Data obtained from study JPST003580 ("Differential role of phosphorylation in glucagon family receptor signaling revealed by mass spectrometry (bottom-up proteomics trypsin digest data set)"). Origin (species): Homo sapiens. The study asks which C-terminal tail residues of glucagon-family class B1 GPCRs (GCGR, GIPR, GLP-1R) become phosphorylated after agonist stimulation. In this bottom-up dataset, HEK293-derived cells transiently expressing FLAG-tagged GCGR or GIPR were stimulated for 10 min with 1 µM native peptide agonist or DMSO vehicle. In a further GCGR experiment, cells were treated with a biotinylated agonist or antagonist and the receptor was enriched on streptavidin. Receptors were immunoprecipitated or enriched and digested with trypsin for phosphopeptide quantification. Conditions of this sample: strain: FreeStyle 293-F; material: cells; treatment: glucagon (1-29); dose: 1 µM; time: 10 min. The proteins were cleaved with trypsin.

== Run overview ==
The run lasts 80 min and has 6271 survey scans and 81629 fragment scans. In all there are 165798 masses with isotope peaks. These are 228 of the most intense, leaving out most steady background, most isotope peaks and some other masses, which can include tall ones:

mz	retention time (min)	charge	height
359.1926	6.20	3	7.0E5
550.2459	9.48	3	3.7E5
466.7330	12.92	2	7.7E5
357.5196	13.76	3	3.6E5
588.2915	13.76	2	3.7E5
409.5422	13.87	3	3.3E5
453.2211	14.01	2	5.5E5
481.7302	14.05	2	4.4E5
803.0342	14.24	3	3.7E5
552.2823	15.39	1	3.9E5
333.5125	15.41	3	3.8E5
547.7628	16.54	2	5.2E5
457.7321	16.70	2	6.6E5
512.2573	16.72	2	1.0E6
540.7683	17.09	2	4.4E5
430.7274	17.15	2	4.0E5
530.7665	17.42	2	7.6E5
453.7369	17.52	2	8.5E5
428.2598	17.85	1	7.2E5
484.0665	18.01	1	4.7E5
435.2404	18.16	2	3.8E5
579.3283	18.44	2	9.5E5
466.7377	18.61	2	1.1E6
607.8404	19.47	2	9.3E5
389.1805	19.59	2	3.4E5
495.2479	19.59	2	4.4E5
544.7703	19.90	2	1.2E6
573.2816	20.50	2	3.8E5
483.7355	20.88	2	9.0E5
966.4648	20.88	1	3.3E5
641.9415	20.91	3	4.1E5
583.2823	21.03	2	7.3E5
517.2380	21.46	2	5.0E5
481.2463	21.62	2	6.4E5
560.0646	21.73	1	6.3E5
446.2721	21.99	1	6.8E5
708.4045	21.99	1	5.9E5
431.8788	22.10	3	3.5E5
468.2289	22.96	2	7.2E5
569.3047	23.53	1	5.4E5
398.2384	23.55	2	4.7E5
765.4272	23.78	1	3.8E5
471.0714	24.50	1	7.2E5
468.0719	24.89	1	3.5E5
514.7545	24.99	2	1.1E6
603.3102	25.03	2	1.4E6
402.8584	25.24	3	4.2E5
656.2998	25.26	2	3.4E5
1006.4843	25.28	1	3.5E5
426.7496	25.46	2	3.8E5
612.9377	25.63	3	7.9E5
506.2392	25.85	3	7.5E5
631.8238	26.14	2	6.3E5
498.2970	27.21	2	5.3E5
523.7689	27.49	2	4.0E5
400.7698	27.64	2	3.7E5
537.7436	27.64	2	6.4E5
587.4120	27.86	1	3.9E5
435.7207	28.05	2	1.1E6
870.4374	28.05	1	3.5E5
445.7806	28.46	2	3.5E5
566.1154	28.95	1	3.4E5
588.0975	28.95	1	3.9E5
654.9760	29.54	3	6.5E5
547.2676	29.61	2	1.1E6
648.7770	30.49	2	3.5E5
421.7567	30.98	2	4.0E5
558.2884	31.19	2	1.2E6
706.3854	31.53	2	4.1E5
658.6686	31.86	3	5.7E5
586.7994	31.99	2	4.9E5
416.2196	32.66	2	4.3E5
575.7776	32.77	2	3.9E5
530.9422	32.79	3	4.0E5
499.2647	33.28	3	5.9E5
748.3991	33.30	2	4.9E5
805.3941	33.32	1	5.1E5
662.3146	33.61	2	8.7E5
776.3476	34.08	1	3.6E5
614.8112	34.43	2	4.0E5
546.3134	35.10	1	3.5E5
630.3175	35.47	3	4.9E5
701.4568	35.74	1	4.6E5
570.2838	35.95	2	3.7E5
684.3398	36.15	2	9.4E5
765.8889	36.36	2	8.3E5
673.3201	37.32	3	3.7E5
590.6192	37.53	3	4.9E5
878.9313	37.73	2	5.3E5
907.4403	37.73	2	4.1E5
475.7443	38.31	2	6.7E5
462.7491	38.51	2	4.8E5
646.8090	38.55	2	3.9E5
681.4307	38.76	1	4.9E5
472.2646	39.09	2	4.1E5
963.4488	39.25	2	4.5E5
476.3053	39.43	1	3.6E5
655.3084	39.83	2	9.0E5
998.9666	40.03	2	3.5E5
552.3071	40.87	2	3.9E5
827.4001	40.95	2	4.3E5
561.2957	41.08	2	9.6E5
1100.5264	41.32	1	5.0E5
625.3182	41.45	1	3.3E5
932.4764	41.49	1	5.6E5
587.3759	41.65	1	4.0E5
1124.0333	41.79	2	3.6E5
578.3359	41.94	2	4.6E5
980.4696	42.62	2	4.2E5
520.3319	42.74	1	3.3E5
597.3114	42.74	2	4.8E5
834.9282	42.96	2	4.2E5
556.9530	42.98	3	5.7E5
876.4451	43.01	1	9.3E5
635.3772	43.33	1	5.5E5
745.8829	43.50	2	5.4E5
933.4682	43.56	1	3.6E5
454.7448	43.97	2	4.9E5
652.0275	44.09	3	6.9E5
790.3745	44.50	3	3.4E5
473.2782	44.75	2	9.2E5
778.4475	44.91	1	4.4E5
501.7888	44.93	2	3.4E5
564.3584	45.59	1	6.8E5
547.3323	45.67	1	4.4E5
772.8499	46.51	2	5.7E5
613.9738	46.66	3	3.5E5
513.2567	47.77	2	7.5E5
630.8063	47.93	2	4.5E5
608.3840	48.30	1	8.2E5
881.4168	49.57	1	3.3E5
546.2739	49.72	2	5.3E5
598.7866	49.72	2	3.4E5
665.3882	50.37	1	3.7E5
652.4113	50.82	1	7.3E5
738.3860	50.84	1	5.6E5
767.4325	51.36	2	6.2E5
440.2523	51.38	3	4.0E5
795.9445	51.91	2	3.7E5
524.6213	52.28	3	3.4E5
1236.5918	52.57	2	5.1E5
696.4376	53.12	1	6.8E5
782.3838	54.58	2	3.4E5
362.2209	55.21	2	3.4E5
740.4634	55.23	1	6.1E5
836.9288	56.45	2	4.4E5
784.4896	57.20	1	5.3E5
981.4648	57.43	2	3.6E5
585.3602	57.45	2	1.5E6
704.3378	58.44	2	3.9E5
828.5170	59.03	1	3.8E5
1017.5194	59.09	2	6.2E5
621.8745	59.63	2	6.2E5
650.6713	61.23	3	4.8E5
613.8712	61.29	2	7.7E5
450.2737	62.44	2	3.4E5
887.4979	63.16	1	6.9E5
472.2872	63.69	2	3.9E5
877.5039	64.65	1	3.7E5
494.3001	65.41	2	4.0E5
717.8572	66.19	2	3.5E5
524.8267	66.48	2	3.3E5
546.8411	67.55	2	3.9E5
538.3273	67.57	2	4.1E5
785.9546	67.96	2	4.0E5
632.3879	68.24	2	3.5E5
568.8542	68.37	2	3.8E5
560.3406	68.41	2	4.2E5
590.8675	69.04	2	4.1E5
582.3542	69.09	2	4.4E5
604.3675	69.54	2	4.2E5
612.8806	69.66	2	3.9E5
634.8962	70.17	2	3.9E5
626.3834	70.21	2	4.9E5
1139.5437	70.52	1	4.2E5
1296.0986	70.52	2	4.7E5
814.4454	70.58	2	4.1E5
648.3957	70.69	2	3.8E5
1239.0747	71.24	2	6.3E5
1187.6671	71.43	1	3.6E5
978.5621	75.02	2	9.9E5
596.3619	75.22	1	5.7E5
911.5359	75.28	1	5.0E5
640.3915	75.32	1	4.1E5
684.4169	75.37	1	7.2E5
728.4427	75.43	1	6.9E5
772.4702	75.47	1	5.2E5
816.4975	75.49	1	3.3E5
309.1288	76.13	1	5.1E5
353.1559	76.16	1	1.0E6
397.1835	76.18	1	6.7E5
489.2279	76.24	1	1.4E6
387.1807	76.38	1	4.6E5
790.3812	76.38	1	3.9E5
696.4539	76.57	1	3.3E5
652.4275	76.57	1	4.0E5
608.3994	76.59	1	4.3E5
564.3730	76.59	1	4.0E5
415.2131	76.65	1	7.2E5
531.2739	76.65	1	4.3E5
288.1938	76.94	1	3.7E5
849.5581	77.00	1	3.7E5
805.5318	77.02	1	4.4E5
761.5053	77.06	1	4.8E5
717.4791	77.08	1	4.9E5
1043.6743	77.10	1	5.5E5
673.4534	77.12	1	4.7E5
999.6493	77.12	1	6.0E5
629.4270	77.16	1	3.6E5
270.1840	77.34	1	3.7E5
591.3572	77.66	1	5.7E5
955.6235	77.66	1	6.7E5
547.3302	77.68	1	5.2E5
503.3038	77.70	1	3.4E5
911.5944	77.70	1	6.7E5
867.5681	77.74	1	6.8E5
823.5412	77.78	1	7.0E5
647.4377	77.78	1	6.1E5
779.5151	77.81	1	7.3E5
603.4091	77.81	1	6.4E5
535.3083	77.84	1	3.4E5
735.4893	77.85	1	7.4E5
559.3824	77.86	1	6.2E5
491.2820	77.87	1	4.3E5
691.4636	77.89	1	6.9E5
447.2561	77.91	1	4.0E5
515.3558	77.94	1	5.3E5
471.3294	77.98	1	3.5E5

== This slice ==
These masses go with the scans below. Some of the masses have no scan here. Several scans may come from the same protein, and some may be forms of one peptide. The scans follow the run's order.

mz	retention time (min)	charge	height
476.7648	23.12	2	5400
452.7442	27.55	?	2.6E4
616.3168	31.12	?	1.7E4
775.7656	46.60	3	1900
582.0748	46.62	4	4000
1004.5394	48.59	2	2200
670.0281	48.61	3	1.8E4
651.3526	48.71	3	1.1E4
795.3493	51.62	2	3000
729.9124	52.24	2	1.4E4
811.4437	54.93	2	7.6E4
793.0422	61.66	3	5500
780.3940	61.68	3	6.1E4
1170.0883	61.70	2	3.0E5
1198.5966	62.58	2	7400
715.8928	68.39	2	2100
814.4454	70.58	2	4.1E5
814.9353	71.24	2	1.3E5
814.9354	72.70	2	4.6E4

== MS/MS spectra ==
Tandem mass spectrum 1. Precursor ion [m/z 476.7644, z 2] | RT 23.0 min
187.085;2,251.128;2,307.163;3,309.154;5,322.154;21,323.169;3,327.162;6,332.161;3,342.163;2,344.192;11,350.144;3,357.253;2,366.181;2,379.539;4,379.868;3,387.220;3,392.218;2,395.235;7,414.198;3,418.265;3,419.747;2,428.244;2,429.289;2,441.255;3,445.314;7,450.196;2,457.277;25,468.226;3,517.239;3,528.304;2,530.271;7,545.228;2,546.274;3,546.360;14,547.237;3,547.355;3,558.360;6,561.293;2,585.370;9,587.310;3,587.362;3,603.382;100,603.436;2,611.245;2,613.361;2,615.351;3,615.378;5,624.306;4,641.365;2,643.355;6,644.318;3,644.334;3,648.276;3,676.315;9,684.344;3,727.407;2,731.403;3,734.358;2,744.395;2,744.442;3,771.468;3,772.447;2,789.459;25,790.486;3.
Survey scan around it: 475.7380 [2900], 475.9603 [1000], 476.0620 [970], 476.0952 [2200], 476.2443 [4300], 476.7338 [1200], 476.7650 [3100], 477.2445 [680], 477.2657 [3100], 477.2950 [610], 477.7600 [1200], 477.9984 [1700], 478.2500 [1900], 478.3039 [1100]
Sequence: YWGTK(cam)IK
Est. probability: 55%
Peak assignments:
187.085;2 unknown,251.128;2 unknown,307.163;3 unknown,309.154;5 unknown,322.154;21 a2,323.169;3 unknown,327.162;6 unknown,332.161;3 unknown,342.163;2 unknown,344.192;11 internal GTK(cam),350.144;3 b2,357.253;2 unknown,366.181;2 unknown,379.539;4 unknown,379.868;3 unknown,387.220;3 unknown,392.218;2 unknown,395.235;7 y6(2+),414.198;3 unknown,418.265;3 unknown,419.747;2 unknown,428.244;2 unknown,429.289;2 unknown,441.255;3 unknown,445.314;7 y3,450.196;2 unknown,457.277;25 internal GTK(cam)I,468.226;3 unknown,517.239;3 unknown,528.304;2 unknown,530.271;7 internal WGTK(cam),545.228;2 unknown,546.274;3 unknown,546.360;14 y4,547.237;3 unknown,547.355;3 unknown,558.360;6 unknown,561.293;2 unknown,585.370;9 y5-H2O,587.310;3 unknown,587.362;3 unknown,603.382;100 y5,603.436;2 unknown,611.245;2 unknown,613.361;2 unknown,615.351;3 unknown,615.378;5 unknown,624.306;4 unknown,641.365;2 unknown,643.355;6 unknown,644.318;3 unknown,644.334;3 unknown,648.276;3 unknown,676.315;9 b5-NH3,684.344;3 unknown,727.407;2 unknown,731.403;3 unknown,734.358;2 unknown,744.395;2 unknown,744.442;3 unknown,771.468;3 unknown,772.447;2 unknown,789.459;25 y6,790.486;3 unknown.

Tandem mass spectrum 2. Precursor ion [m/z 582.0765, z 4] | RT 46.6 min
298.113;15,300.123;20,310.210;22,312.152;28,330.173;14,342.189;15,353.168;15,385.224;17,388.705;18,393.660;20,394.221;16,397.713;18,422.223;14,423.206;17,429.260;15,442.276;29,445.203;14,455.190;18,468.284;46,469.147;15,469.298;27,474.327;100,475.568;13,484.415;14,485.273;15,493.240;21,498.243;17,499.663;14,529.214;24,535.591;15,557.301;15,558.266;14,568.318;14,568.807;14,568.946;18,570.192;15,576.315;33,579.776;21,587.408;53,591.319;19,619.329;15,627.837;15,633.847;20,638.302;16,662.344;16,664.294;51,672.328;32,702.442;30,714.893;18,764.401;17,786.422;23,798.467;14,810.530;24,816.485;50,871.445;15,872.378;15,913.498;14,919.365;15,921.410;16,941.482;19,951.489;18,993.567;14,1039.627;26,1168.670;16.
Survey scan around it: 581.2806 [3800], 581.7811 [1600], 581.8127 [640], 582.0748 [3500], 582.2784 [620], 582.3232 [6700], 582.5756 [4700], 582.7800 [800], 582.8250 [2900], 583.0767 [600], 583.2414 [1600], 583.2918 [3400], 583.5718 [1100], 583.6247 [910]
Sequence: VFKNSKYNSLTINNDITLLK
Est. probability: 90%
Peak assignments:
298.113;15 unknown,300.123;20 unknown,310.210;22 unknown,312.152;28 unknown,330.173;14 unknown,342.189;15 unknown,353.168;15 unknown,385.224;17 unknown,388.705;18 unknown,393.660;20 unknown,394.221;16 unknown,397.713;18 unknown,422.223;14 unknown,423.206;17 unknown,429.260;15 unknown,442.276;29 unknown,445.203;14 unknown,455.190;18 unknown,468.284;46 unknown,469.147;15 unknown,469.298;27 unknown,474.327;100 y4,475.568;13 unknown,484.415;14 unknown,485.273;15 unknown,493.240;21 internal NSKY,498.243;17 unknown,499.663;14 unknown,529.214;24 unknown,535.591;15 unknown,557.301;15 unknown,558.266;14 unknown,568.318;14 unknown,568.807;14 unknown,568.946;18 unknown,570.192;15 unknown,576.315;33 b5,579.776;21 unknown,587.408;53 y5,591.319;19 b10(2+),619.329;15 unknown,627.837;15 unknown,633.847;20 unknown,638.302;16 unknown,662.344;16 unknown,664.294;51 unknown,672.328;32 unknown,702.442;30 y6,714.893;18 unknown,764.401;17 unknown,786.422;23 unknown,798.467;14 y7-H2O,810.530;24 unknown,816.485;50 y7,871.445;15 unknown,872.378;15 unknown,913.498;14 y8-NH3,919.365;15 unknown,921.410;16 unknown,941.482;19 unknown,951.489;18 unknown,993.567;14 unknown,1039.627;26 unknown,1168.670;16 unknown.

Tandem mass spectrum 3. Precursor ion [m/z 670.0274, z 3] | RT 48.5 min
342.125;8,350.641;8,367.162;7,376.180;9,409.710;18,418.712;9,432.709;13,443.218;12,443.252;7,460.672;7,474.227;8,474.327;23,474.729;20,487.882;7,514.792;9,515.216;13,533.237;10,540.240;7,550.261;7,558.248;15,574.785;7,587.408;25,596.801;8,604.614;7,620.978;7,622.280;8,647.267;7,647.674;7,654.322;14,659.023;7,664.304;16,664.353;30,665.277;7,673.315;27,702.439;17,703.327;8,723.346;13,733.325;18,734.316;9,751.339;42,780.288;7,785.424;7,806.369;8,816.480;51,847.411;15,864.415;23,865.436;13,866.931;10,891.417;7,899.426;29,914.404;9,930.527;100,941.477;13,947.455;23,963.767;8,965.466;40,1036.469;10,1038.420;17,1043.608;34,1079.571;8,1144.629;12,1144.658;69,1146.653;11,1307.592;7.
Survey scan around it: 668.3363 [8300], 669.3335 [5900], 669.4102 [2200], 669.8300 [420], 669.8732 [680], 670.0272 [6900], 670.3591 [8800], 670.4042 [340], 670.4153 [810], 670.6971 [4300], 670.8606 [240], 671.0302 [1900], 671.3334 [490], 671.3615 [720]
Relative to scan 2, this peptide measures about 317.22 Da lighter. The peaks in common include scan 2's y4, y5, y6 and y7. Shifted by that mass, divided by the ion's charge: scan 2's b10(2+) to 432.709 (b7(2+) here).
Sequence: (cam)-NSKYNSLTINNDITLLK
Est. probability: 55%
Close rivals: NSK(cam)YNSLTINNDITLLK - 5%
Peak assignments (first sequence):
342.125;8 unknown,350.641;8 unknown,367.162;7 b6-H2O(2+),376.180;9 unknown,409.710;18 unknown,418.712;9 unknown,432.709;13 b7(2+),443.218;12 unknown,443.252;7 internal DITL,460.672;7 unknown,474.227;8 b8-H2O(2+),474.327;23 y4,474.729;20 b8-NH3(2+),487.882;7 unknown,514.792;9 unknown,515.216;13 unknown,533.237;10 b4-NH3,540.240;7 unknown,550.261;7 b4,558.248;15 unknown,574.785;7 unknown,587.408;25 y5,596.801;8 b10(2+),604.614;7 unknown,620.978;7 unknown,622.280;8 unknown,647.267;7 unknown,647.674;7 unknown,654.322;14 unknown,659.023;7 unknown,664.304;16 b5,664.353;30 p-NH3(3+),665.277;7 unknown,673.315;27 unknown,702.439;17 y6,703.327;8 unknown,723.346;13 unknown,733.325;18 b6-H2O,734.316;9 b6-NH3,751.339;42 b6,780.288;7 unknown,785.424;7 unknown,806.369;8 unknown,816.480;51 y7,847.411;15 unknown,864.415;23 b7,865.436;13 unknown,866.931;10 unknown,891.417;7 unknown,899.426;29 unknown,914.404;9 unknown,930.527;100 y8,941.477;13 unknown,947.455;23 b8-H2O,963.767;8 unknown,965.466;40 b8,1036.469;10 unknown,1038.420;17 unknown,1043.608;34 y9,1079.571;8 unknown,1144.629;12 unknown,1144.658;69 y10,1146.653;11 unknown,1307.592;7 unknown.

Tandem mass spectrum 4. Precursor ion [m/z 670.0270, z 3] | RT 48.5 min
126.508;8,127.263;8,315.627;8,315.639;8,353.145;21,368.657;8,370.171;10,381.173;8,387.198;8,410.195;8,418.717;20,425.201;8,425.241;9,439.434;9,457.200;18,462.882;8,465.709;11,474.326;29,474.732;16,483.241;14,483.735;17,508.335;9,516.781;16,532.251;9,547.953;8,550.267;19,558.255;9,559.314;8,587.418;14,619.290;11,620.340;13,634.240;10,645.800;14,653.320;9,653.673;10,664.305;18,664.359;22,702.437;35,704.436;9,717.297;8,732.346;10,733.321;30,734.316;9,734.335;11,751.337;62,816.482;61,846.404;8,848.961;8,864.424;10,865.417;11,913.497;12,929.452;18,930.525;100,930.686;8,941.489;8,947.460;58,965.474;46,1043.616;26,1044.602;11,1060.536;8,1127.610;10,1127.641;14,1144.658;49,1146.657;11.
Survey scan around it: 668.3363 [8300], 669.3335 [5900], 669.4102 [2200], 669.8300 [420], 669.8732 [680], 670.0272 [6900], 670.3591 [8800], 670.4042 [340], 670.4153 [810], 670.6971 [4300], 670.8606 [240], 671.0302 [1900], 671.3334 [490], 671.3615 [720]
Relative to scan 2, this peptide measures about 317.22 Da lighter. The peaks in common include that scan's y4, y5, y6 and y7.
Sequence: (cam)-NSKYNSLTINNDITLLK
Est. probability: 70%
Close rivals: NSK(cam)YNSLTINNDITLLK - 5%
Peak assignments (first sequence):
126.508;8 unknown,127.263;8 unknown,315.627;8 unknown,315.639;8 unknown,353.145;21 unknown,368.657;8 unknown,370.171;10 b3-NH3,381.173;8 unknown,387.198;8 b3,410.195;8 unknown,418.717;20 unknown,425.201;8 unknown,425.241;9 unknown,439.434;9 unknown,457.200;18 unknown,462.882;8 unknown,465.709;11 unknown,474.326;29 y4,474.732;16 b8-NH3(2+),483.241;14 b8(2+),483.735;17 unknown,508.335;9 unknown,516.781;16 unknown,532.251;9 b4-H2O,547.953;8 unknown,550.267;19 b4,558.255;9 unknown,559.314;8 unknown,587.418;14 y5,619.290;11 unknown,620.340;13 unknown,634.240;10 unknown,645.800;14 unknown,653.320;9 unknown,653.673;10 unknown,664.305;18 b5,664.359;22 p-NH3(3+),702.437;35 y6,704.436;9 unknown,717.297;8 unknown,732.346;10 unknown,733.321;30 b6-H2O,734.316;9 b6-NH3,734.335;11 unknown,751.337;62 b6,816.482;61 y7,846.404;8 b7-H2O,848.961;8 unknown,864.424;10 b7,865.417;11 unknown,913.497;12 y8-NH3,929.452;18 unknown,930.525;100 y8,930.686;8 unknown,941.489;8 unknown,947.460;58 b8-H2O,965.474;46 b8,1043.616;26 y9,1044.602;11 unknown,1060.536;8 b9-H2O,1127.610;10 unknown,1127.641;14 y10-NH3,1144.658;49 y10,1146.657;11 unknown.

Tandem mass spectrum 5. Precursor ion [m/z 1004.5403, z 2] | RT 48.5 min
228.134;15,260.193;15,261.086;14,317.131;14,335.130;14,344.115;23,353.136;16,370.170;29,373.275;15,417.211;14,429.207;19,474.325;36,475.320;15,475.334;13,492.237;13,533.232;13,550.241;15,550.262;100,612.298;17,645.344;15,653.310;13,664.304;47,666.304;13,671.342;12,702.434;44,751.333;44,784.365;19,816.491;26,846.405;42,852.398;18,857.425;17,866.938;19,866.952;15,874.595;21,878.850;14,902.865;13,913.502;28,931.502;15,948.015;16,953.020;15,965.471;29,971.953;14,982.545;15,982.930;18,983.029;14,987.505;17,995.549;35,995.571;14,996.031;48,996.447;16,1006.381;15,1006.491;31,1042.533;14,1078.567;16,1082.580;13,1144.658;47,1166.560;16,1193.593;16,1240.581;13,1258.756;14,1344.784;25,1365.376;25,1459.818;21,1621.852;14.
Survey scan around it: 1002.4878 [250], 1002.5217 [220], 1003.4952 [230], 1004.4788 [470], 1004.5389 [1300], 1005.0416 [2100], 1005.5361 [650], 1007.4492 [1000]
Compared with scan 2, the neutral mass is about 317.21 Da lighter. Shared peaks include that scan's y4, y6 and y7.
Sequence: (cam)-NSKYNSLTINNDITLLK
Est. probability: 70%
Peak assignments:
228.134;15 internal IN,260.193;15 y2,261.086;14 unknown,317.131;14 unknown,335.130;14 unknown,344.115;23 unknown,353.136;16 unknown,370.170;29 b3-NH3,373.275;15 y3,417.211;14 unknown,429.207;19 unknown,474.325;36 y4,475.320;15 unknown,475.334;13 unknown,492.237;13 unknown,533.232;13 b4-NH3,550.241;15 unknown,550.262;100 b4,612.298;17 unknown,645.344;15 unknown,653.310;13 unknown,664.304;47 b5,666.304;13 unknown,671.342;12 unknown,702.434;44 y6,751.333;44 b6,784.365;19 unknown,816.491;26 y7,846.405;42 b7-H2O,852.398;18 unknown,857.425;17 unknown,866.938;19 unknown,866.952;15 unknown,874.595;21 unknown,878.850;14 unknown,902.865;13 unknown,913.502;28 y8-NH3,931.502;15 b16(2+),948.015;16 unknown,953.020;15 unknown,965.471;29 b8,971.953;14 unknown,982.545;15 unknown,982.930;18 unknown,983.029;14 unknown,987.505;17 unknown,995.549;35 p-H2O(2+),995.571;14 unknown,996.031;48 p-NH3(2+),996.447;16 unknown,1006.381;15 unknown,1006.491;31 unknown,1042.533;14 unknown,1078.567;16 b9,1082.580;13 unknown,1144.658;47 y10,1166.560;16 unknown,1193.593;16 unknown,1240.581;13 unknown,1258.756;14 unknown,1344.784;25 y12,1365.376;25 unknown,1459.818;21 unknown,1621.852;14 y14.

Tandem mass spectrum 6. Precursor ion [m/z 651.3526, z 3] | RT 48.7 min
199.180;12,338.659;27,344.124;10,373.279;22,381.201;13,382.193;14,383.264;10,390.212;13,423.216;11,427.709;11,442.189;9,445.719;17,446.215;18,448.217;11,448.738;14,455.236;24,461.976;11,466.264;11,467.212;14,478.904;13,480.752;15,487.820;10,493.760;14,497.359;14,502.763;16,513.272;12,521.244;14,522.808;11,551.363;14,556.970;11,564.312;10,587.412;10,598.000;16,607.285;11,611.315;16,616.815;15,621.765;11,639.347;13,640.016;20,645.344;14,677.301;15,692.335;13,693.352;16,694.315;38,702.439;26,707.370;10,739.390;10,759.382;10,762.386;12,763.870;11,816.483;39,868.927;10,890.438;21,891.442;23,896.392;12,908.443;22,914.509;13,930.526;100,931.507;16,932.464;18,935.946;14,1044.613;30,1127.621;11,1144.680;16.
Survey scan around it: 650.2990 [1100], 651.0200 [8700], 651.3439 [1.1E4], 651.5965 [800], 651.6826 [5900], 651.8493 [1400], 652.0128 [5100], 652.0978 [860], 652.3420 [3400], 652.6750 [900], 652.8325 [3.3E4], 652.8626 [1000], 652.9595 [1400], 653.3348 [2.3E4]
Sequence: NSKYNSLTINNDITLLK picked at isotope +1
Est. probability: 60%
Close rivals: NSKYNSLTIN(deam)NDITLLK - 30%
Peak assignments (first sequence):
199.180;12 unknown,338.659;27 b6-H2O(2+),344.124;10 unknown,373.279;22 y3,381.201;13 unknown,382.193;14 unknown,383.264;10 unknown,390.212;13 unknown,423.216;11 unknown,427.709;11 unknown,442.189;9 unknown,445.719;17 b8-H2O(2+),446.215;18 b8-NH3(2+),448.217;11 unknown,448.738;14 unknown,455.236;24 unknown,461.976;11 unknown,466.264;11 unknown,467.212;14 unknown,478.904;13 unknown,480.752;15 unknown,487.820;10 unknown,493.760;14 unknown,497.359;14 unknown,502.763;16 unknown,513.272;12 unknown,521.244;14 unknown,522.808;11 unknown,551.363;14 unknown,556.970;11 unknown,564.312;10 unknown,587.412;10 y5,598.000;16 unknown,607.285;11 b5,611.315;16 unknown,616.815;15 unknown,621.765;11 unknown,639.347;13 unknown,640.016;20 unknown,645.344;14 p-NH3(3+),677.301;15 unknown,692.335;13 unknown,693.352;16 unknown,694.315;38 b6,702.439;26 y6,707.370;10 unknown,739.390;10 unknown,759.382;10 unknown,762.386;12 unknown,763.870;11 unknown,816.483;39 y7,868.927;10 unknown,890.438;21 b8-H2O,891.442;23 b8-H2O isotope,896.392;12 unknown,908.443;22 b8,914.509;13 unknown,930.526;100 y8,931.507;16 unknown,932.464;18 unknown,935.946;14 unknown,1044.613;30 unknown,1127.621;11 y10-NH3,1144.680;16 unknown.

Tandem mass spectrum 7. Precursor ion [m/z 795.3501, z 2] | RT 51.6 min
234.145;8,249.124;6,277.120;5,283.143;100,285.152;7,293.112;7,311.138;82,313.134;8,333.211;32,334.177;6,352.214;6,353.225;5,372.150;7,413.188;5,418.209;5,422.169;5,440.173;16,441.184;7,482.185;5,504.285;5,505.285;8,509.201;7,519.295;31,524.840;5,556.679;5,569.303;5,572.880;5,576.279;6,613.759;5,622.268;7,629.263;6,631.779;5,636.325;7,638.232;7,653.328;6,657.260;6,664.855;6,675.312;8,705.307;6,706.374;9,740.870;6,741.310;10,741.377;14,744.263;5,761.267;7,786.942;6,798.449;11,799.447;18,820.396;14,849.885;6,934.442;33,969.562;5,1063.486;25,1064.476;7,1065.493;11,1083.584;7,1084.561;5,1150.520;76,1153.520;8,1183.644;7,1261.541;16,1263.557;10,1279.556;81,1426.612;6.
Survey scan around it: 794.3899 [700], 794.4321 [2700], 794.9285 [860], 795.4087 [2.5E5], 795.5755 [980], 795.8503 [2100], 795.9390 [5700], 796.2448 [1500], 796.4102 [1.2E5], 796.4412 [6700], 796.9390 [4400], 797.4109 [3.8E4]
Sequence: YFESENDWWVSK
Est. probability: 99%
Peak assignments:
234.145;8 y2,249.124;6 internal FE-CO,277.120;5 internal FE,283.143;100 a2,285.152;7 unknown,293.112;7 unknown,311.138;82 b2,313.134;8 unknown,333.211;32 y3,334.177;6 unknown,352.214;6 unknown,353.225;5 unknown,372.150;7 unknown,413.188;5 unknown,418.209;5 unknown,422.169;5 b3-H2O,440.173;16 b3,441.184;7 unknown,482.185;5 unknown,504.285;5 unknown,505.285;8 unknown,509.201;7 b4-H2O,519.295;31 y4,524.840;5 unknown,556.679;5 unknown,569.303;5 unknown,572.880;5 unknown,576.279;6 unknown,613.759;5 unknown,622.268;7 unknown,629.263;6 unknown,631.779;5 y10-NH3(2+),636.325;7 unknown,638.232;7 unknown,653.328;6 unknown,657.260;6 unknown,664.855;6 unknown,675.312;8 unknown,705.307;6 y11-NH3(2+),706.374;9 unknown,740.870;6 unknown,741.310;10 unknown,741.377;14 unknown,744.263;5 unknown,761.267;7 unknown,786.942;6 unknown,798.449;11 unknown,799.447;18 unknown,820.396;14 y6,849.885;6 unknown,934.442;33 y7,969.562;5 unknown,1063.486;25 y8,1064.476;7 unknown,1065.493;11 unknown,1083.584;7 unknown,1084.561;5 unknown,1150.520;76 y9,1153.520;8 unknown,1183.644;7 unknown,1261.541;16 y10-H2O,1263.557;10 unknown,1279.556;81 y10,1426.612;6 y11.

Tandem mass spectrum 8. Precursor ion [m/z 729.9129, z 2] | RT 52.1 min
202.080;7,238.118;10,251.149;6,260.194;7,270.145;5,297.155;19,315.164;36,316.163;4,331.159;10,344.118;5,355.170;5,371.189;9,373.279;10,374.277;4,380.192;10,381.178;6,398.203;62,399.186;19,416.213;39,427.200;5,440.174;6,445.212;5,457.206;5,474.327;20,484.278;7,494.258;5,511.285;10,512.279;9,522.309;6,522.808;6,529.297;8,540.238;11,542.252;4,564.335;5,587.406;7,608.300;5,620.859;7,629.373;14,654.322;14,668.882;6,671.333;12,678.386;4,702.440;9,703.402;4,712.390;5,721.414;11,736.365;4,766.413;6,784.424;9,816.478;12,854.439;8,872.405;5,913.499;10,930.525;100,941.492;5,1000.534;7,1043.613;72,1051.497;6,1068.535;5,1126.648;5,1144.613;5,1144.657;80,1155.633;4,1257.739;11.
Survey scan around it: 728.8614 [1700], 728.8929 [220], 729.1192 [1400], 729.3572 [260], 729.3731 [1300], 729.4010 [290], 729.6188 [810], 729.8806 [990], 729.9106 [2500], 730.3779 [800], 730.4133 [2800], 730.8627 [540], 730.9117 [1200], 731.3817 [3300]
Compared with scan 2, this peptide measures about 866.47 Da lighter. Shared peaks include that scan's y4, y5, y6 and y7.
Sequence: NSLTINNDITLLK
Est. probability: 99%
Peak assignments:
202.080;7 b2,238.118;10 unknown,251.149;6 unknown,260.194;7 y2,270.145;5 unknown,297.155;19 b3-H2O,315.164;36 b3,316.163;4 unknown,331.159;10 unknown,344.118;5 internal NND,355.170;5 unknown,371.189;9 unknown,373.279;10 y3,374.277;4 unknown,380.192;10 unknown,381.178;6 unknown,398.203;62 b4-H2O,399.186;19 b4-NH3,416.213;39 b4,427.200;5 unknown,440.174;6 unknown,445.212;5 unknown,457.206;5 internal INND,474.327;20 y4,484.278;7 unknown,494.258;5 unknown,511.285;10 b5-H2O,512.279;9 b5-NH3,522.309;6 y9(2+),522.808;6 y9(2+) isotope,529.297;8 b5,540.238;11 unknown,542.252;4 unknown,564.335;5 unknown,587.406;7 y5,608.300;5 unknown,620.859;7 y11-NH3(2+),629.373;14 y11(2+),654.322;14 unknown,668.882;6 unknown,671.333;12 unknown,678.386;4 unknown,702.440;9 y6,703.402;4 unknown,712.390;5 unknown,721.414;11 unknown,736.365;4 unknown,766.413;6 unknown,784.424;9 unknown,816.478;12 y7,854.439;8 unknown,872.405;5 b8,913.499;10 y8-NH3,930.525;100 y8,941.492;5 unknown,1000.534;7 unknown,1043.613;72 y9,1051.497;6 unknown,1068.535;5 b10-H2O,1126.648;5 y10-H2O,1144.613;5 unknown,1144.657;80 y10,1155.633;4 unknown,1257.739;11 y11.

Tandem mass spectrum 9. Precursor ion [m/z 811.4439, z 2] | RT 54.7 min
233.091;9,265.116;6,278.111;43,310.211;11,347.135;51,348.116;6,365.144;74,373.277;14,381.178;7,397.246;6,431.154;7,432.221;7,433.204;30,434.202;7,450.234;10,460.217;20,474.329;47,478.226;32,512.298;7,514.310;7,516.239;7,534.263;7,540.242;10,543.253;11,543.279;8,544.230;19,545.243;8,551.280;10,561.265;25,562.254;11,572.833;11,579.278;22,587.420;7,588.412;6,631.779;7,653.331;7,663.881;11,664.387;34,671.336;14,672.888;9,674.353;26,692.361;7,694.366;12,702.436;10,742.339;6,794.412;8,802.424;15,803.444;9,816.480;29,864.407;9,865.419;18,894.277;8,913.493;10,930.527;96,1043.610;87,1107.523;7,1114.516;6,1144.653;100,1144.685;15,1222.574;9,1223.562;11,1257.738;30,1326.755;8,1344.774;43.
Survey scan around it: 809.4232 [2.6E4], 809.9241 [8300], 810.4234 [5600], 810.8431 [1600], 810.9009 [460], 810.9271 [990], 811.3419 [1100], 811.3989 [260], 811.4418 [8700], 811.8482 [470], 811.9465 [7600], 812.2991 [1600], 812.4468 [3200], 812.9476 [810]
Relative to scan 8, this peptide measures about 163.06 Da heavier. Shared peaks include that scan's y4, y5, y6, y7, y8, y9, y10 and y11. Moved by the same mass: scan 8's b2 to 365.144 (b3 here), b3 to 478.226 (b4 here), b4 to 579.278 (b5 here), b5 to 692.361 (b6 here).
Sequence: YNSLTINNDITLLK
Est. probability: 99%
Peak assignments:
233.091;9 unknown,265.116;6 unknown,278.111;43 b2,310.211;11 unknown,347.135;51 b3-H2O,348.116;6 b3-NH3,365.144;74 b3,373.277;14 y3,381.178;7 unknown,397.246;6 unknown,431.154;7 unknown,432.221;7 unknown,433.204;30 unknown,434.202;7 unknown,450.234;10 a4,460.217;20 b4-H2O,474.329;47 y4,478.226;32 b4,512.298;7 unknown,514.310;7 unknown,516.239;7 unknown,534.263;7 unknown,540.242;10 unknown,543.253;11 unknown,543.279;8 unknown,544.230;19 unknown,545.243;8 unknown,551.280;10 a5,561.265;25 b5-H2O,562.254;11 b5-NH3,572.833;11 y10(2+),579.278;22 b5,587.420;7 y5,588.412;6 unknown,631.779;7 unknown,653.331;7 unknown,663.881;11 y12-H2O(2+),664.387;34 y12-NH3(2+),671.336;14 unknown,672.888;9 y12(2+),674.353;26 b6-H2O,692.361;7 b6,694.366;12 unknown,702.436;10 y6,742.339;6 unknown,794.412;8 unknown,802.424;15 p-H2O(2+),803.444;9 unknown,816.480;29 y7,864.407;9 unknown,865.419;18 unknown,894.277;8 unknown,913.493;10 y8-NH3,930.527;96 y8,1043.610;87 y9,1107.523;7 unknown,1114.516;6 unknown,1144.653;100 y10,1144.685;15 unknown,1222.574;9 unknown,1223.562;11 unknown,1257.738;30 y11,1326.755;8 y12-H2O,1344.774;43 y12.

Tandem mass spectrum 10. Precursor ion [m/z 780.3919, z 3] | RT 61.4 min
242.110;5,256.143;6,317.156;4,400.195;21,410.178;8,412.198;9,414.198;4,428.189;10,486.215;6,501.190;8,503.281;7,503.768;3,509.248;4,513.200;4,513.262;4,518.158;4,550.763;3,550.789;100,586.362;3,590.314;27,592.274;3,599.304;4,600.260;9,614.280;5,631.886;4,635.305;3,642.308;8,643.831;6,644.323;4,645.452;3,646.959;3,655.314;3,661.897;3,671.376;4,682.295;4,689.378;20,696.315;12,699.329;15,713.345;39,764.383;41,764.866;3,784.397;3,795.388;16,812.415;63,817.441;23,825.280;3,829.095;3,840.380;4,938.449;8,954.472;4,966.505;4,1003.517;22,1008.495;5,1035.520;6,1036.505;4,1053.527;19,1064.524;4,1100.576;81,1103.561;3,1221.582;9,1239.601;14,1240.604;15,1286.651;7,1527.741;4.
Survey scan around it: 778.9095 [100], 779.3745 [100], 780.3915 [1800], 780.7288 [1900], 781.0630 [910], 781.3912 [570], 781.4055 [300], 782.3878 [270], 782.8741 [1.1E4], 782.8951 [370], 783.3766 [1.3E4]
Sequence: IVNGEEAVPGSWPWQVSLQDK
Est. probability: 99%
Peak assignments:
242.110;5 unknown,256.143;6 unknown,317.156;4 unknown,400.195;21 unknown,410.178;8 unknown,412.198;9 internal PWQ,414.198;4 unknown,428.189;10 unknown,486.215;6 unknown,501.190;8 unknown,503.281;7 y4,503.768;3 unknown,509.248;4 unknown,513.200;4 unknown,513.262;4 b5,518.158;4 unknown,550.763;3 unknown,550.789;100 y9(2+),586.362;3 unknown,590.314;27 y5,592.274;3 unknown,599.304;4 unknown,600.260;9 unknown,614.280;5 unknown,631.886;4 unknown,635.305;3 unknown,642.308;8 b6,643.831;6 y10(2+),644.323;4 unknown,645.452;3 unknown,646.959;3 unknown,655.314;3 unknown,661.897;3 unknown,671.376;4 y6-H2O,682.295;4 unknown,689.378;20 y6,696.315;12 b7-NH3,699.329;15 unknown,713.345;39 b7,764.383;41 y13(2+),764.866;3 unknown,784.397;3 unknown,795.388;16 b8-NH3,812.415;63 b8,817.441;23 y7,825.280;3 unknown,829.095;3 unknown,840.380;4 unknown,938.449;8 unknown,954.472;4 unknown,966.505;4 unknown,1003.517;22 y8,1008.495;5 unknown,1035.520;6 b11-H2O,1036.505;4 b11-NH3,1053.527;19 b11,1064.524;4 unknown,1100.576;81 y9,1103.561;3 unknown,1221.582;9 b12-H2O,1239.601;14 b12,1240.604;15 b12 isotope,1286.651;7 y10,1527.741;4 y13.

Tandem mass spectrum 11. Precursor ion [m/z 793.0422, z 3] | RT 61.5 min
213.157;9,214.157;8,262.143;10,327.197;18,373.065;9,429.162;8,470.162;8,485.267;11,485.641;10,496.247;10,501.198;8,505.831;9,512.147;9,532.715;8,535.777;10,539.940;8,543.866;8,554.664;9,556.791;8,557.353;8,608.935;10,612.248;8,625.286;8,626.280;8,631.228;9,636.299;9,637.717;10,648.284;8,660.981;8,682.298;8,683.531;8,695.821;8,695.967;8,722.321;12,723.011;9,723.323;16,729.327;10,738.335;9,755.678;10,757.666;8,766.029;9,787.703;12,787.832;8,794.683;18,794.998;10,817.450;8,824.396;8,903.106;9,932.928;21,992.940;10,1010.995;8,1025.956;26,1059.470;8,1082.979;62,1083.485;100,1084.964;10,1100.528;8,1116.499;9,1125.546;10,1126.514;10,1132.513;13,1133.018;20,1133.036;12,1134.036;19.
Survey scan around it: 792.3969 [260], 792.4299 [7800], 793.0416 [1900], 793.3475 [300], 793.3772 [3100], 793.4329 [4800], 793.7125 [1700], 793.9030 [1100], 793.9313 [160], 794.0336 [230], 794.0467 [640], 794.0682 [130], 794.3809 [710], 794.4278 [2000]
Sequence: unknown

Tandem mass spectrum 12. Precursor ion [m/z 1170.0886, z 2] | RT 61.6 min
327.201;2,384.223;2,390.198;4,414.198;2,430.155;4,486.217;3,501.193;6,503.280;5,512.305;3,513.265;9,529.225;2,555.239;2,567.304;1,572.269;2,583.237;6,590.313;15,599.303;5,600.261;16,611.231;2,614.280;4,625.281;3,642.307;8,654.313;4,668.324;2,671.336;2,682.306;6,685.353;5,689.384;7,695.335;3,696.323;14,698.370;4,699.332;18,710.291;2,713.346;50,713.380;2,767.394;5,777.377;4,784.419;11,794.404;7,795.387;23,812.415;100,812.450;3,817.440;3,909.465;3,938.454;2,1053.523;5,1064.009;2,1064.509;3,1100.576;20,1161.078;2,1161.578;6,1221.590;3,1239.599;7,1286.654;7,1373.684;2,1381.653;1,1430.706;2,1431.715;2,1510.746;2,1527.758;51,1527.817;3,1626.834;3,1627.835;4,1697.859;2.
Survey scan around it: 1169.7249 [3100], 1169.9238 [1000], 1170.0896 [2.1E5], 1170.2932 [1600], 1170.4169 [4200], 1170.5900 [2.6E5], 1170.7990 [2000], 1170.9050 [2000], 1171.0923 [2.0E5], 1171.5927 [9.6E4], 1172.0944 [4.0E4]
The same neutral mass as scan 10, at another charge and at about the same time. The peaks in common include that scan's b12, y4, y5, y6, y7, y9, y10 and y13.
Sequence: IVNGEEAVPGSWPWQVSLQDK
Est. probability: 99%
Peak assignments:
327.201;2 b3,384.223;2 b4,390.198;4 y3,414.198;2 unknown,430.155;4 internal NGEE,486.217;3 unknown,501.193;6 unknown,503.280;5 y4,512.305;3 unknown,513.265;9 b5,529.225;2 unknown,555.239;2 unknown,567.304;1 unknown,572.269;2 unknown,583.237;6 unknown,590.313;15 y5,599.303;5 unknown,600.261;16 unknown,611.231;2 unknown,614.280;4 unknown,625.281;3 b6-NH3,642.307;8 b6,654.313;4 unknown,668.324;2 unknown,671.336;2 unknown,682.306;6 unknown,685.353;5 a7,689.384;7 y6,695.335;3 b7-H2O,696.323;14 b7-NH3,698.370;4 unknown,699.332;18 unknown,710.291;2 unknown,713.346;50 b7,713.380;2 unknown,767.394;5 unknown,777.377;4 unknown,784.419;11 a8,794.404;7 b8-H2O,795.387;23 b8-NH3,812.415;100 b8,812.450;3 unknown,817.440;3 y7,909.465;3 b9,938.454;2 unknown,1053.523;5 b11,1064.009;2 y19(2+),1064.509;3 y19(2+) isotope,1100.576;20 y9,1161.078;2 p-H2O(2+),1161.578;6 p-NH3(2+),1221.590;3 b12-H2O,1239.599;7 b12,1286.654;7 y10,1373.684;2 y11,1381.653;1 unknown,1430.706;2 y12,1431.715;2 y12 isotope,1510.746;2 y13-NH3,1527.758;51 y13,1527.817;3 unknown,1626.834;3 y14,1627.835;4 y14 isotope,1697.859;2 y15.

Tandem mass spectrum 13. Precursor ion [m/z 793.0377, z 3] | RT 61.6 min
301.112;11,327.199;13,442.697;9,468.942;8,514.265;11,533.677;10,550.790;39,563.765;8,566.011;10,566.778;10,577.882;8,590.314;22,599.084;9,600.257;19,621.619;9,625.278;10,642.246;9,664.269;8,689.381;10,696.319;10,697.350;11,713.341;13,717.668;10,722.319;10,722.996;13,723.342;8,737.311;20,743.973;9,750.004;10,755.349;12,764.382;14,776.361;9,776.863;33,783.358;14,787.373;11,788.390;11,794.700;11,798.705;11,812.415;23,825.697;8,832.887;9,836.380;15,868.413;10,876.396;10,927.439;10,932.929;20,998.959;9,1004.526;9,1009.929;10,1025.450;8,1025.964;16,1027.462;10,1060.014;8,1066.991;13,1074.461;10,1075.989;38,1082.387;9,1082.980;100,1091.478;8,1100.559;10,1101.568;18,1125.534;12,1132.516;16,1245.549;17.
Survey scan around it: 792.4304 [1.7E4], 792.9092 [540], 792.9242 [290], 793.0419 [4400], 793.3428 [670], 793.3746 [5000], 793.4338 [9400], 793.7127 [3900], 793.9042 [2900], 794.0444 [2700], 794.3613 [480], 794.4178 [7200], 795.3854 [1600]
Sequence: none found

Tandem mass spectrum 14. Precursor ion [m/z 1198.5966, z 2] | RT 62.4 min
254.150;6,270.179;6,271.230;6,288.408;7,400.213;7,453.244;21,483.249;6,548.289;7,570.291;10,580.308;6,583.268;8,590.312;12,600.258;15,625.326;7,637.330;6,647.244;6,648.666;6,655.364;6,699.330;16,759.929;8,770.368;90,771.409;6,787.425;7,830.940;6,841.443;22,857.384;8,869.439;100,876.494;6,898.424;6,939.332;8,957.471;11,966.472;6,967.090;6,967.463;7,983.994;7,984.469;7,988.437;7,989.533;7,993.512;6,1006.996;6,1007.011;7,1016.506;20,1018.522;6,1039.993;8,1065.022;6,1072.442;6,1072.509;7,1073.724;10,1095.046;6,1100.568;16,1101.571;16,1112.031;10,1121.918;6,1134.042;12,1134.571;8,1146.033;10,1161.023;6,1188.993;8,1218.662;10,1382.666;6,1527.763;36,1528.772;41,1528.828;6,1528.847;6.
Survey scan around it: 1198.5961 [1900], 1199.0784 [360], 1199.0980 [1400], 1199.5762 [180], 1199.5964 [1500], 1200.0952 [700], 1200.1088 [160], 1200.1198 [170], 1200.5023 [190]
Sequence: (cam)-IVNGEEAVPGSWPWQVSLQDK
Est. probability: 40%
Peak assignments:
254.150;6 internal VPG,270.179;6 b2,271.230;6 unknown,288.408;7 unknown,400.213;7 unknown,453.244;21 unknown,483.249;6 unknown,548.289;7 unknown,570.291;10 b5,580.308;6 unknown,583.268;8 unknown,590.312;12 y5,600.258;15 unknown,625.326;7 unknown,637.330;6 unknown,647.244;6 unknown,648.666;6 unknown,655.364;6 unknown,699.330;16 b6,759.929;8 unknown,770.368;90 b7,771.409;6 unknown,787.425;7 unknown,830.940;6 unknown,841.443;22 a8,857.384;8 unknown,869.439;100 b8,876.494;6 unknown,898.424;6 unknown,939.332;8 unknown,957.471;11 unknown,966.472;6 b9,967.090;6 unknown,967.463;7 unknown,983.994;7 unknown,984.469;7 unknown,988.437;7 unknown,989.533;7 unknown,993.512;6 unknown,1006.996;6 y18(2+),1007.011;7 unknown,1016.506;20 unknown,1018.522;6 unknown,1039.993;8 unknown,1065.022;6 unknown,1072.442;6 unknown,1072.509;7 unknown,1073.724;10 unknown,1095.046;6 unknown,1100.568;16 y9,1101.571;16 y9 isotope,1112.031;10 unknown,1121.918;6 unknown,1134.042;12 unknown,1134.571;8 unknown,1146.033;10 unknown,1161.023;6 unknown,1188.993;8 unknown,1218.662;10 unknown,1382.666;6 unknown,1527.763;36 y13,1528.772;41 y13 isotope,1528.828;6 unknown,1528.847;6 unknown.

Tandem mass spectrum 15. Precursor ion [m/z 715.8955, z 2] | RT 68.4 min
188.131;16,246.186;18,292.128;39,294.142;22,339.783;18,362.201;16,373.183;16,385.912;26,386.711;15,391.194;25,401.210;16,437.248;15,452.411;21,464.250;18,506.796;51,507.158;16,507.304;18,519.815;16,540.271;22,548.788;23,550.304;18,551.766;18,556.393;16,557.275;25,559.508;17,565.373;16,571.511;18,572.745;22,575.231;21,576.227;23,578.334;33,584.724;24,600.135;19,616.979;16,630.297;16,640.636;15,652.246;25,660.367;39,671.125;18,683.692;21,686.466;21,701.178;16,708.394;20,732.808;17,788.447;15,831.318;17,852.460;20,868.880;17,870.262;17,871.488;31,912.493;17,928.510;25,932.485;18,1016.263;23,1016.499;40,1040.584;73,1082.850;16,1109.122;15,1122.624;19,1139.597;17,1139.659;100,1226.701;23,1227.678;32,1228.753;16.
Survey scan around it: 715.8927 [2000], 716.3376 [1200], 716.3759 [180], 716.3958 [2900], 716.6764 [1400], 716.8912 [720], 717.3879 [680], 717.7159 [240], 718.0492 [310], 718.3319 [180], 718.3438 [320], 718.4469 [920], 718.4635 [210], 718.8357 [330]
Sequence: KNGAWTLVGIVSW
Est. probability: 98%
Peak assignments:
188.131;16 unknown,246.186;18 unknown,292.128;39 y2,294.142;22 unknown,339.783;18 unknown,362.201;16 unknown,373.183;16 y3-H2O,385.912;26 unknown,386.711;15 unknown,391.194;25 y3,401.210;16 unknown,437.248;15 unknown,452.411;21 unknown,464.250;18 b9(2+),506.796;51 unknown,507.158;16 unknown,507.304;18 unknown,519.815;16 unknown,540.271;22 unknown,548.788;23 unknown,550.304;18 unknown,551.766;18 unknown,556.393;16 unknown,557.275;25 b5,559.508;17 unknown,565.373;16 unknown,571.511;18 unknown,572.745;22 unknown,575.231;21 unknown,576.227;23 unknown,578.334;33 unknown,584.724;24 unknown,600.135;19 unknown,616.979;16 unknown,630.297;16 unknown,640.636;15 unknown,652.246;25 unknown,660.367;39 y6,671.125;18 unknown,683.692;21 unknown,686.466;21 unknown,701.178;16 unknown,708.394;20 unknown,732.808;17 unknown,788.447;15 unknown,831.318;17 unknown,852.460;20 b8-H2O,868.880;17 unknown,870.262;17 unknown,871.488;31 unknown,912.493;17 unknown,928.510;25 unknown,932.485;18 unknown,1016.263;23 unknown,1016.499;40 unknown,1040.584;73 b10,1082.850;16 unknown,1109.122;15 unknown,1122.624;19 b11-NH3,1139.597;17 unknown,1139.659;100 b11,1226.701;23 b12,1227.678;32 unknown,1228.753;16 unknown.

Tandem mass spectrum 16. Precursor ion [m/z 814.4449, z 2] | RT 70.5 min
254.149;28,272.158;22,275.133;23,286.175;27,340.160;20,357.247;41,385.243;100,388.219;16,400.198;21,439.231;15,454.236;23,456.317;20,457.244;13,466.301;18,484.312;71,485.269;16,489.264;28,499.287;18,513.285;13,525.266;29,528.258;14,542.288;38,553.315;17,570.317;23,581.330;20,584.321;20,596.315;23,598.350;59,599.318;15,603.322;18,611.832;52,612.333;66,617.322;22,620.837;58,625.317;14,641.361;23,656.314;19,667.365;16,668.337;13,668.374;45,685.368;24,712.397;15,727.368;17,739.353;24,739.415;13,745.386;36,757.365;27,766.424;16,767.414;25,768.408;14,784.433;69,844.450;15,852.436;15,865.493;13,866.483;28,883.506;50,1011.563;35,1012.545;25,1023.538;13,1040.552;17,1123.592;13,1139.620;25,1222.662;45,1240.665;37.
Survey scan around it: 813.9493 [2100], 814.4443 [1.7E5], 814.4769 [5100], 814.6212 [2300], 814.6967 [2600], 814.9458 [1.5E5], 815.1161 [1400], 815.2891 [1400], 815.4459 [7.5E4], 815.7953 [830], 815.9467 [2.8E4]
Sequence: VTALVNWVQQTLAAN
Est. probability: 99%
Peak assignments:
254.149;28 b3-H2O,272.158;22 b3,275.133;23 y3,286.175;27 internal TAL,340.160;20 unknown,357.247;41 a4,385.243;100 b4,388.219;16 y4,400.198;21 internal VNW,439.231;15 unknown,454.236;23 unknown,456.317;20 a5,457.244;13 unknown,466.301;18 b5-H2O,484.312;71 b5,485.269;16 unknown,489.264;28 y5,499.287;18 unknown,513.285;13 unknown,525.266;29 unknown,528.258;14 internal NWVQ,542.288;38 unknown,553.315;17 unknown,570.317;23 unknown,581.330;20 b6-NH3,584.321;20 unknown,596.315;23 unknown,598.350;59 b6,599.318;15 y6-H2O,603.322;18 unknown,611.832;52 unknown,612.333;66 unknown,617.322;22 y6,620.837;58 unknown,625.317;14 unknown,641.361;23 unknown,656.314;19 unknown,667.365;16 unknown,668.337;13 unknown,668.374;45 unknown,685.368;24 unknown,712.397;15 unknown,727.368;17 y7-H2O,739.353;24 unknown,739.415;13 unknown,745.386;36 y7,757.365;27 unknown,766.424;16 b7-H2O,767.414;25 b7-NH3,768.408;14 unknown,784.433;69 b7,844.450;15 y8,852.436;15 unknown,865.493;13 b8-H2O,866.483;28 b8-NH3,883.506;50 b8,1011.563;35 b9,1012.545;25 unknown,1023.538;13 unknown,1040.552;17 unknown,1123.592;13 unknown,1139.620;25 b10,1222.662;45 b11-H2O,1240.665;37 b11.

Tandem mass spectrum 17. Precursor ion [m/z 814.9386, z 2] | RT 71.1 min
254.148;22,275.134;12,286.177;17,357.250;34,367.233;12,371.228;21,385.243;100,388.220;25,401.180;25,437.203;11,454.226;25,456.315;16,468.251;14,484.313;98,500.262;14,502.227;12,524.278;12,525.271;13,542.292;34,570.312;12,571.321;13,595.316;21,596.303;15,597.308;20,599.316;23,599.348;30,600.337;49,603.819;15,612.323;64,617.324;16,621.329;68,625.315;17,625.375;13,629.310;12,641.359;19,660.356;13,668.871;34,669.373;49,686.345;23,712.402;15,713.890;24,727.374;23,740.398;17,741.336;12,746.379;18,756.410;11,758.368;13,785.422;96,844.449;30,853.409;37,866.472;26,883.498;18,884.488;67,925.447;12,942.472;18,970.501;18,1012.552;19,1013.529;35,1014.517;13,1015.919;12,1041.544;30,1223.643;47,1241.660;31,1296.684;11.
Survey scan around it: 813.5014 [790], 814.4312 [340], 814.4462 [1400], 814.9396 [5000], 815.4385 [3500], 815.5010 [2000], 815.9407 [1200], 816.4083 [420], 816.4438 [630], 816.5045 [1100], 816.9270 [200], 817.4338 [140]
Against scan 16, this peptide measures about 0.99 Da heavier. Recurring here: scan 16's b4, b5, y3, y4, y6 and y8. Shifted by that mass: scan 16's b6 to 599.348, b7 to 785.422, b8 to 884.488, b9 to 1012.552, b11 to 1241.660.
Sequence: VTALVN(deam)WVQQTLAAN
Est. probability: 98%
Peak assignments:
254.148;22 b3-H2O,275.134;12 y3,286.177;17 internal TAL,357.250;34 a4,367.233;12 b4-H2O,371.228;21 unknown,385.243;100 b4,388.220;25 y4,401.180;25 internal VN(deam)W,437.203;11 unknown,454.226;25 unknown,456.315;16 a5,468.251;14 unknown,484.313;98 b5,500.262;14 unknown,502.227;12 unknown,524.278;12 unknown,525.271;13 unknown,542.292;34 unknown,570.312;12 unknown,571.321;13 unknown,595.316;21 unknown,596.303;15 unknown,597.308;20 unknown,599.316;23 y6-H2O,599.348;30 b6,600.337;49 unknown,603.819;15 unknown,612.323;64 unknown,617.324;16 y6,621.329;68 unknown,625.315;17 unknown,625.375;13 unknown,629.310;12 unknown,641.359;19 unknown,660.356;13 unknown,668.871;34 unknown,669.373;49 unknown,686.345;23 unknown,712.402;15 unknown,713.890;24 unknown,727.374;23 y7-H2O,740.398;17 unknown,741.336;12 unknown,746.379;18 unknown,756.410;11 unknown,758.368;13 unknown,785.422;96 b7,844.449;30 y8,853.409;37 unknown,866.472;26 b8-H2O,883.498;18 unknown,884.488;67 b8,925.447;12 unknown,942.472;18 unknown,970.501;18 unknown,1012.552;19 b9,1013.529;35 unknown,1014.517;13 unknown,1015.919;12 unknown,1041.544;30 unknown,1223.643;47 b11-H2O,1241.660;31 b11,1296.684;11 unknown.

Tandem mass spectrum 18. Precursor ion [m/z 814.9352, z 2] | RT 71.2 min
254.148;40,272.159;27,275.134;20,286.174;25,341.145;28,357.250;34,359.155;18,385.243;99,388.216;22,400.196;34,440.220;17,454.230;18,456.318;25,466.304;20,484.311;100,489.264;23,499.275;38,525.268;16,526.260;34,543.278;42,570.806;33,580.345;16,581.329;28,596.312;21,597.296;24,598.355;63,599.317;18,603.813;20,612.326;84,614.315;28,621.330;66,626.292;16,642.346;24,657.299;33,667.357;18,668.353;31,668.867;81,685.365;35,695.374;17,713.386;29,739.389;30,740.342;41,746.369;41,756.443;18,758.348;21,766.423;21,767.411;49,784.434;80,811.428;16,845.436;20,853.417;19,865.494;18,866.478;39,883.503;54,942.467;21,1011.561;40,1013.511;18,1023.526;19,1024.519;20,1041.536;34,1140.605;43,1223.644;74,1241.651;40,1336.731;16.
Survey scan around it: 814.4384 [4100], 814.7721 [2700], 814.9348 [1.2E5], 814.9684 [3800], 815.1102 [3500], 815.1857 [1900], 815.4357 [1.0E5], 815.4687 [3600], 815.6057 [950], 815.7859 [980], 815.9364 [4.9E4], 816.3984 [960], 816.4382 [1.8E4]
The same precursor as scan 17 and at about the same time. A modification may sit on another residue here, which would move the fragments between the two sites. Shared peaks include scan 17's b4, b5, b11, y3 and y4.
Sequence: VTALVNWVQQ(deam)TLAAN
Est. probability: 80%
Close rivals: VTALVNWVQ(deam)QTLAAN - 20%
Peak assignments (first sequence):
254.148;40 b3-H2O,272.159;27 b3,275.134;20 y3,286.174;25 internal TAL,341.145;28 internal QQ(deam)T-H2O,357.250;34 a4,359.155;18 internal QQ(deam)T,385.243;99 b4,388.216;22 y4,400.196;34 internal VNW,440.220;17 unknown,454.230;18 unknown,456.318;25 a5,466.304;20 b5-H2O,484.311;100 b5,489.264;23 y5,499.275;38 unknown,525.268;16 unknown,526.260;34 unknown,543.278;42 unknown,570.806;33 unknown,580.345;16 b6-H2O,581.329;28 b6-NH3,596.312;21 unknown,597.296;24 unknown,598.355;63 b6,599.317;18 unknown,603.813;20 unknown,612.326;84 unknown,614.315;28 unknown,621.330;66 unknown,626.292;16 unknown,642.346;24 unknown,657.299;33 unknown,667.357;18 unknown,668.353;31 unknown,668.867;81 unknown,685.365;35 unknown,695.374;17 unknown,713.386;29 unknown,739.389;30 unknown,740.342;41 unknown,746.369;41 y7,756.443;18 a7,758.348;21 unknown,766.423;21 b7-H2O,767.411;49 b7-NH3,784.434;80 b7,811.428;16 unknown,845.436;20 y8,853.417;19 unknown,865.494;18 b8-H2O,866.478;39 b8-NH3,883.503;54 b8,942.467;21 unknown,1011.561;40 b9,1013.511;18 y9-H2O,1023.526;19 unknown,1024.519;20 unknown,1041.536;34 unknown,1140.605;43 b10,1223.644;74 b11-H2O,1241.651;40 b11,1336.731;16 b12-H2O.

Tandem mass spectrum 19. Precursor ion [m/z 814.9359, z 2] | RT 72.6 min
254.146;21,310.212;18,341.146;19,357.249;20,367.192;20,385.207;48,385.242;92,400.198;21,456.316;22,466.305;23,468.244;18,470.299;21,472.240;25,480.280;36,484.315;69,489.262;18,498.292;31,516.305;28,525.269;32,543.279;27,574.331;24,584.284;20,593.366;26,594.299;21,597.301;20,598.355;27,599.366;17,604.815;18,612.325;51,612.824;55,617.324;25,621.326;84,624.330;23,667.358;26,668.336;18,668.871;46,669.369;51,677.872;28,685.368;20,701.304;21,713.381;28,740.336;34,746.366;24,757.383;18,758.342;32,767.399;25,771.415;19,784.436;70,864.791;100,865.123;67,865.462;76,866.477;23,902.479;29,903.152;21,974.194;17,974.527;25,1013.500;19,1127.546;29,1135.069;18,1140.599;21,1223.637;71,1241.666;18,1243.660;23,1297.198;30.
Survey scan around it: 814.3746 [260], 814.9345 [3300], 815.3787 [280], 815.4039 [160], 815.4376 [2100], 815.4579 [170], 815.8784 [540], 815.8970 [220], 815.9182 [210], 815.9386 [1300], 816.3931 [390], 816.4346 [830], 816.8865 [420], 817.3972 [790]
The same precursor as scan 17, but 2 min later. A modification may sit on another residue here, which would move the fragments between the two sites. Recurring here: scan 17's b4, b5, b11 and y6.
Sequence: VTALVNWVQ(deam)QTLAAN
Est. probability: 95%
Close rivals: VTALVNWVQQ(deam)TLAAN - 5%
Peak assignments (first sequence):
254.146;21 b3-H2O,310.212;18 unknown,341.146;19 unknown,357.249;20 a4,367.192;20 unknown,385.207;48 unknown,385.242;92 b4,400.198;21 internal VNW,456.316;22 a5,466.305;23 b5-H2O,468.244;18 unknown,470.299;21 unknown,472.240;25 y5-NH3,480.280;36 unknown,484.315;69 b5,489.262;18 y5,498.292;31 unknown,516.305;28 unknown,525.269;32 unknown,543.279;27 unknown,574.331;24 unknown,584.284;20 unknown,593.366;26 unknown,594.299;21 unknown,597.301;20 unknown,598.355;27 b6,599.366;17 unknown,604.815;18 unknown,612.325;51 unknown,612.824;55 unknown,617.324;25 y6,621.326;84 unknown,624.330;23 unknown,667.358;26 unknown,668.336;18 unknown,668.871;46 unknown,669.369;51 unknown,677.872;28 unknown,685.368;20 unknown,701.304;21 unknown,713.381;28 unknown,740.336;34 unknown,746.366;24 y7,757.383;18 unknown,758.342;32 unknown,767.399;25 b7-NH3,771.415;19 unknown,784.436;70 b7,864.791;100 unknown,865.123;67 unknown,865.462;76 unknown,866.477;23 b8-NH3,902.479;29 unknown,903.152;21 unknown,974.194;17 unknown,974.527;25 unknown,1013.500;19 y9-H2O,1127.546;29 y10-H2O,1135.069;18 unknown,1140.599;21 b10,1223.637;71 b11-H2O,1241.666;18 b11,1243.660;23 unknown,1297.198;30 unknown.

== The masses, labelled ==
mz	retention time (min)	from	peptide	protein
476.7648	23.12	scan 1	YWGTK(cam)IK (uncertain)	Chymotrypsinogen A (P00766) of Bos taurus, a contaminant, if the peptide is right
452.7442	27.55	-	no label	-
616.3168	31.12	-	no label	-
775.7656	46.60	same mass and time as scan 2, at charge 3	VFKNSKYNSLTINNDITLLK	Chymotrypsinogen A (P00766) of Bos taurus, a contaminant
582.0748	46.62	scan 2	VFKNSKYNSLTINNDITLLK	Chymotrypsinogen A (P00766) of Bos taurus, a contaminant
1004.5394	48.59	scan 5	(cam)-NSKYNSLTINNDITLLK (uncertain)	Chymotrypsinogen A (P00766) of Bos taurus, a contaminant, if the peptide is right
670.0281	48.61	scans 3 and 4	(cam)-NSKYNSLTINNDITLLK (uncertain)	Chymotrypsinogen A (P00766) of Bos taurus, a contaminant, if the peptide is right
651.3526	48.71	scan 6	NSKYNSLTINNDITLLK picked at isotope +1 (uncertain)	Chymotrypsinogen A (P00766) of Bos taurus, a contaminant
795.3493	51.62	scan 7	YFESENDWWVSK	ARPC1A
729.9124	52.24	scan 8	NSLTINNDITLLK	Chymotrypsinogen A (P00766) of Bos taurus, a contaminant
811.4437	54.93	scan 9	YNSLTINNDITLLK	Chymotrypsinogen A (P00766) of Bos taurus, a contaminant
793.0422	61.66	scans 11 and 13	no label	-
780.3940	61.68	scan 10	IVNGEEAVPGSWPWQVSLQDK	Chymotrypsinogen A (P00766) of Bos taurus, a contaminant
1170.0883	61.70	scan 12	IVNGEEAVPGSWPWQVSLQDK	Chymotrypsinogen A (P00766) of Bos taurus, a contaminant
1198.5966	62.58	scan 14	(cam)-IVNGEEAVPGSWPWQVSLQDK (only a guess)	Chymotrypsinogen A (P00766) of Bos taurus, a contaminant, if the peptide is right
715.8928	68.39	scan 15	KNGAWTLVGIVSW	Chymotrypsinogen A (P00766) of Bos taurus, a contaminant
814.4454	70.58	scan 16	VTALVNWVQQTLAAN	Chymotrypsinogen A (P00766) of Bos taurus, a contaminant
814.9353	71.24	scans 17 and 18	VTALVN(deam)WVQQTLAAN	Chymotrypsinogen A (P00766) of Bos taurus, a contaminant
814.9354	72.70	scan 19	VTALVNWVQ(deam)QTLAAN (site uncertain)	Chymotrypsinogen A (P00766) of Bos taurus, a contaminant

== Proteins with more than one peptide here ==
- Scans 2, 6, 8, 9, 10, 12, 15, 16, 17, 18 and 19: 7 peptides of Chymotrypsinogen A (P00766, Bos taurus), a common contaminant. These scans cover residues 16-36, 88-107, 203-215 and 231-245 of its 245 residues. Scans 1, 3, 4, 5 and 14 may belong here too.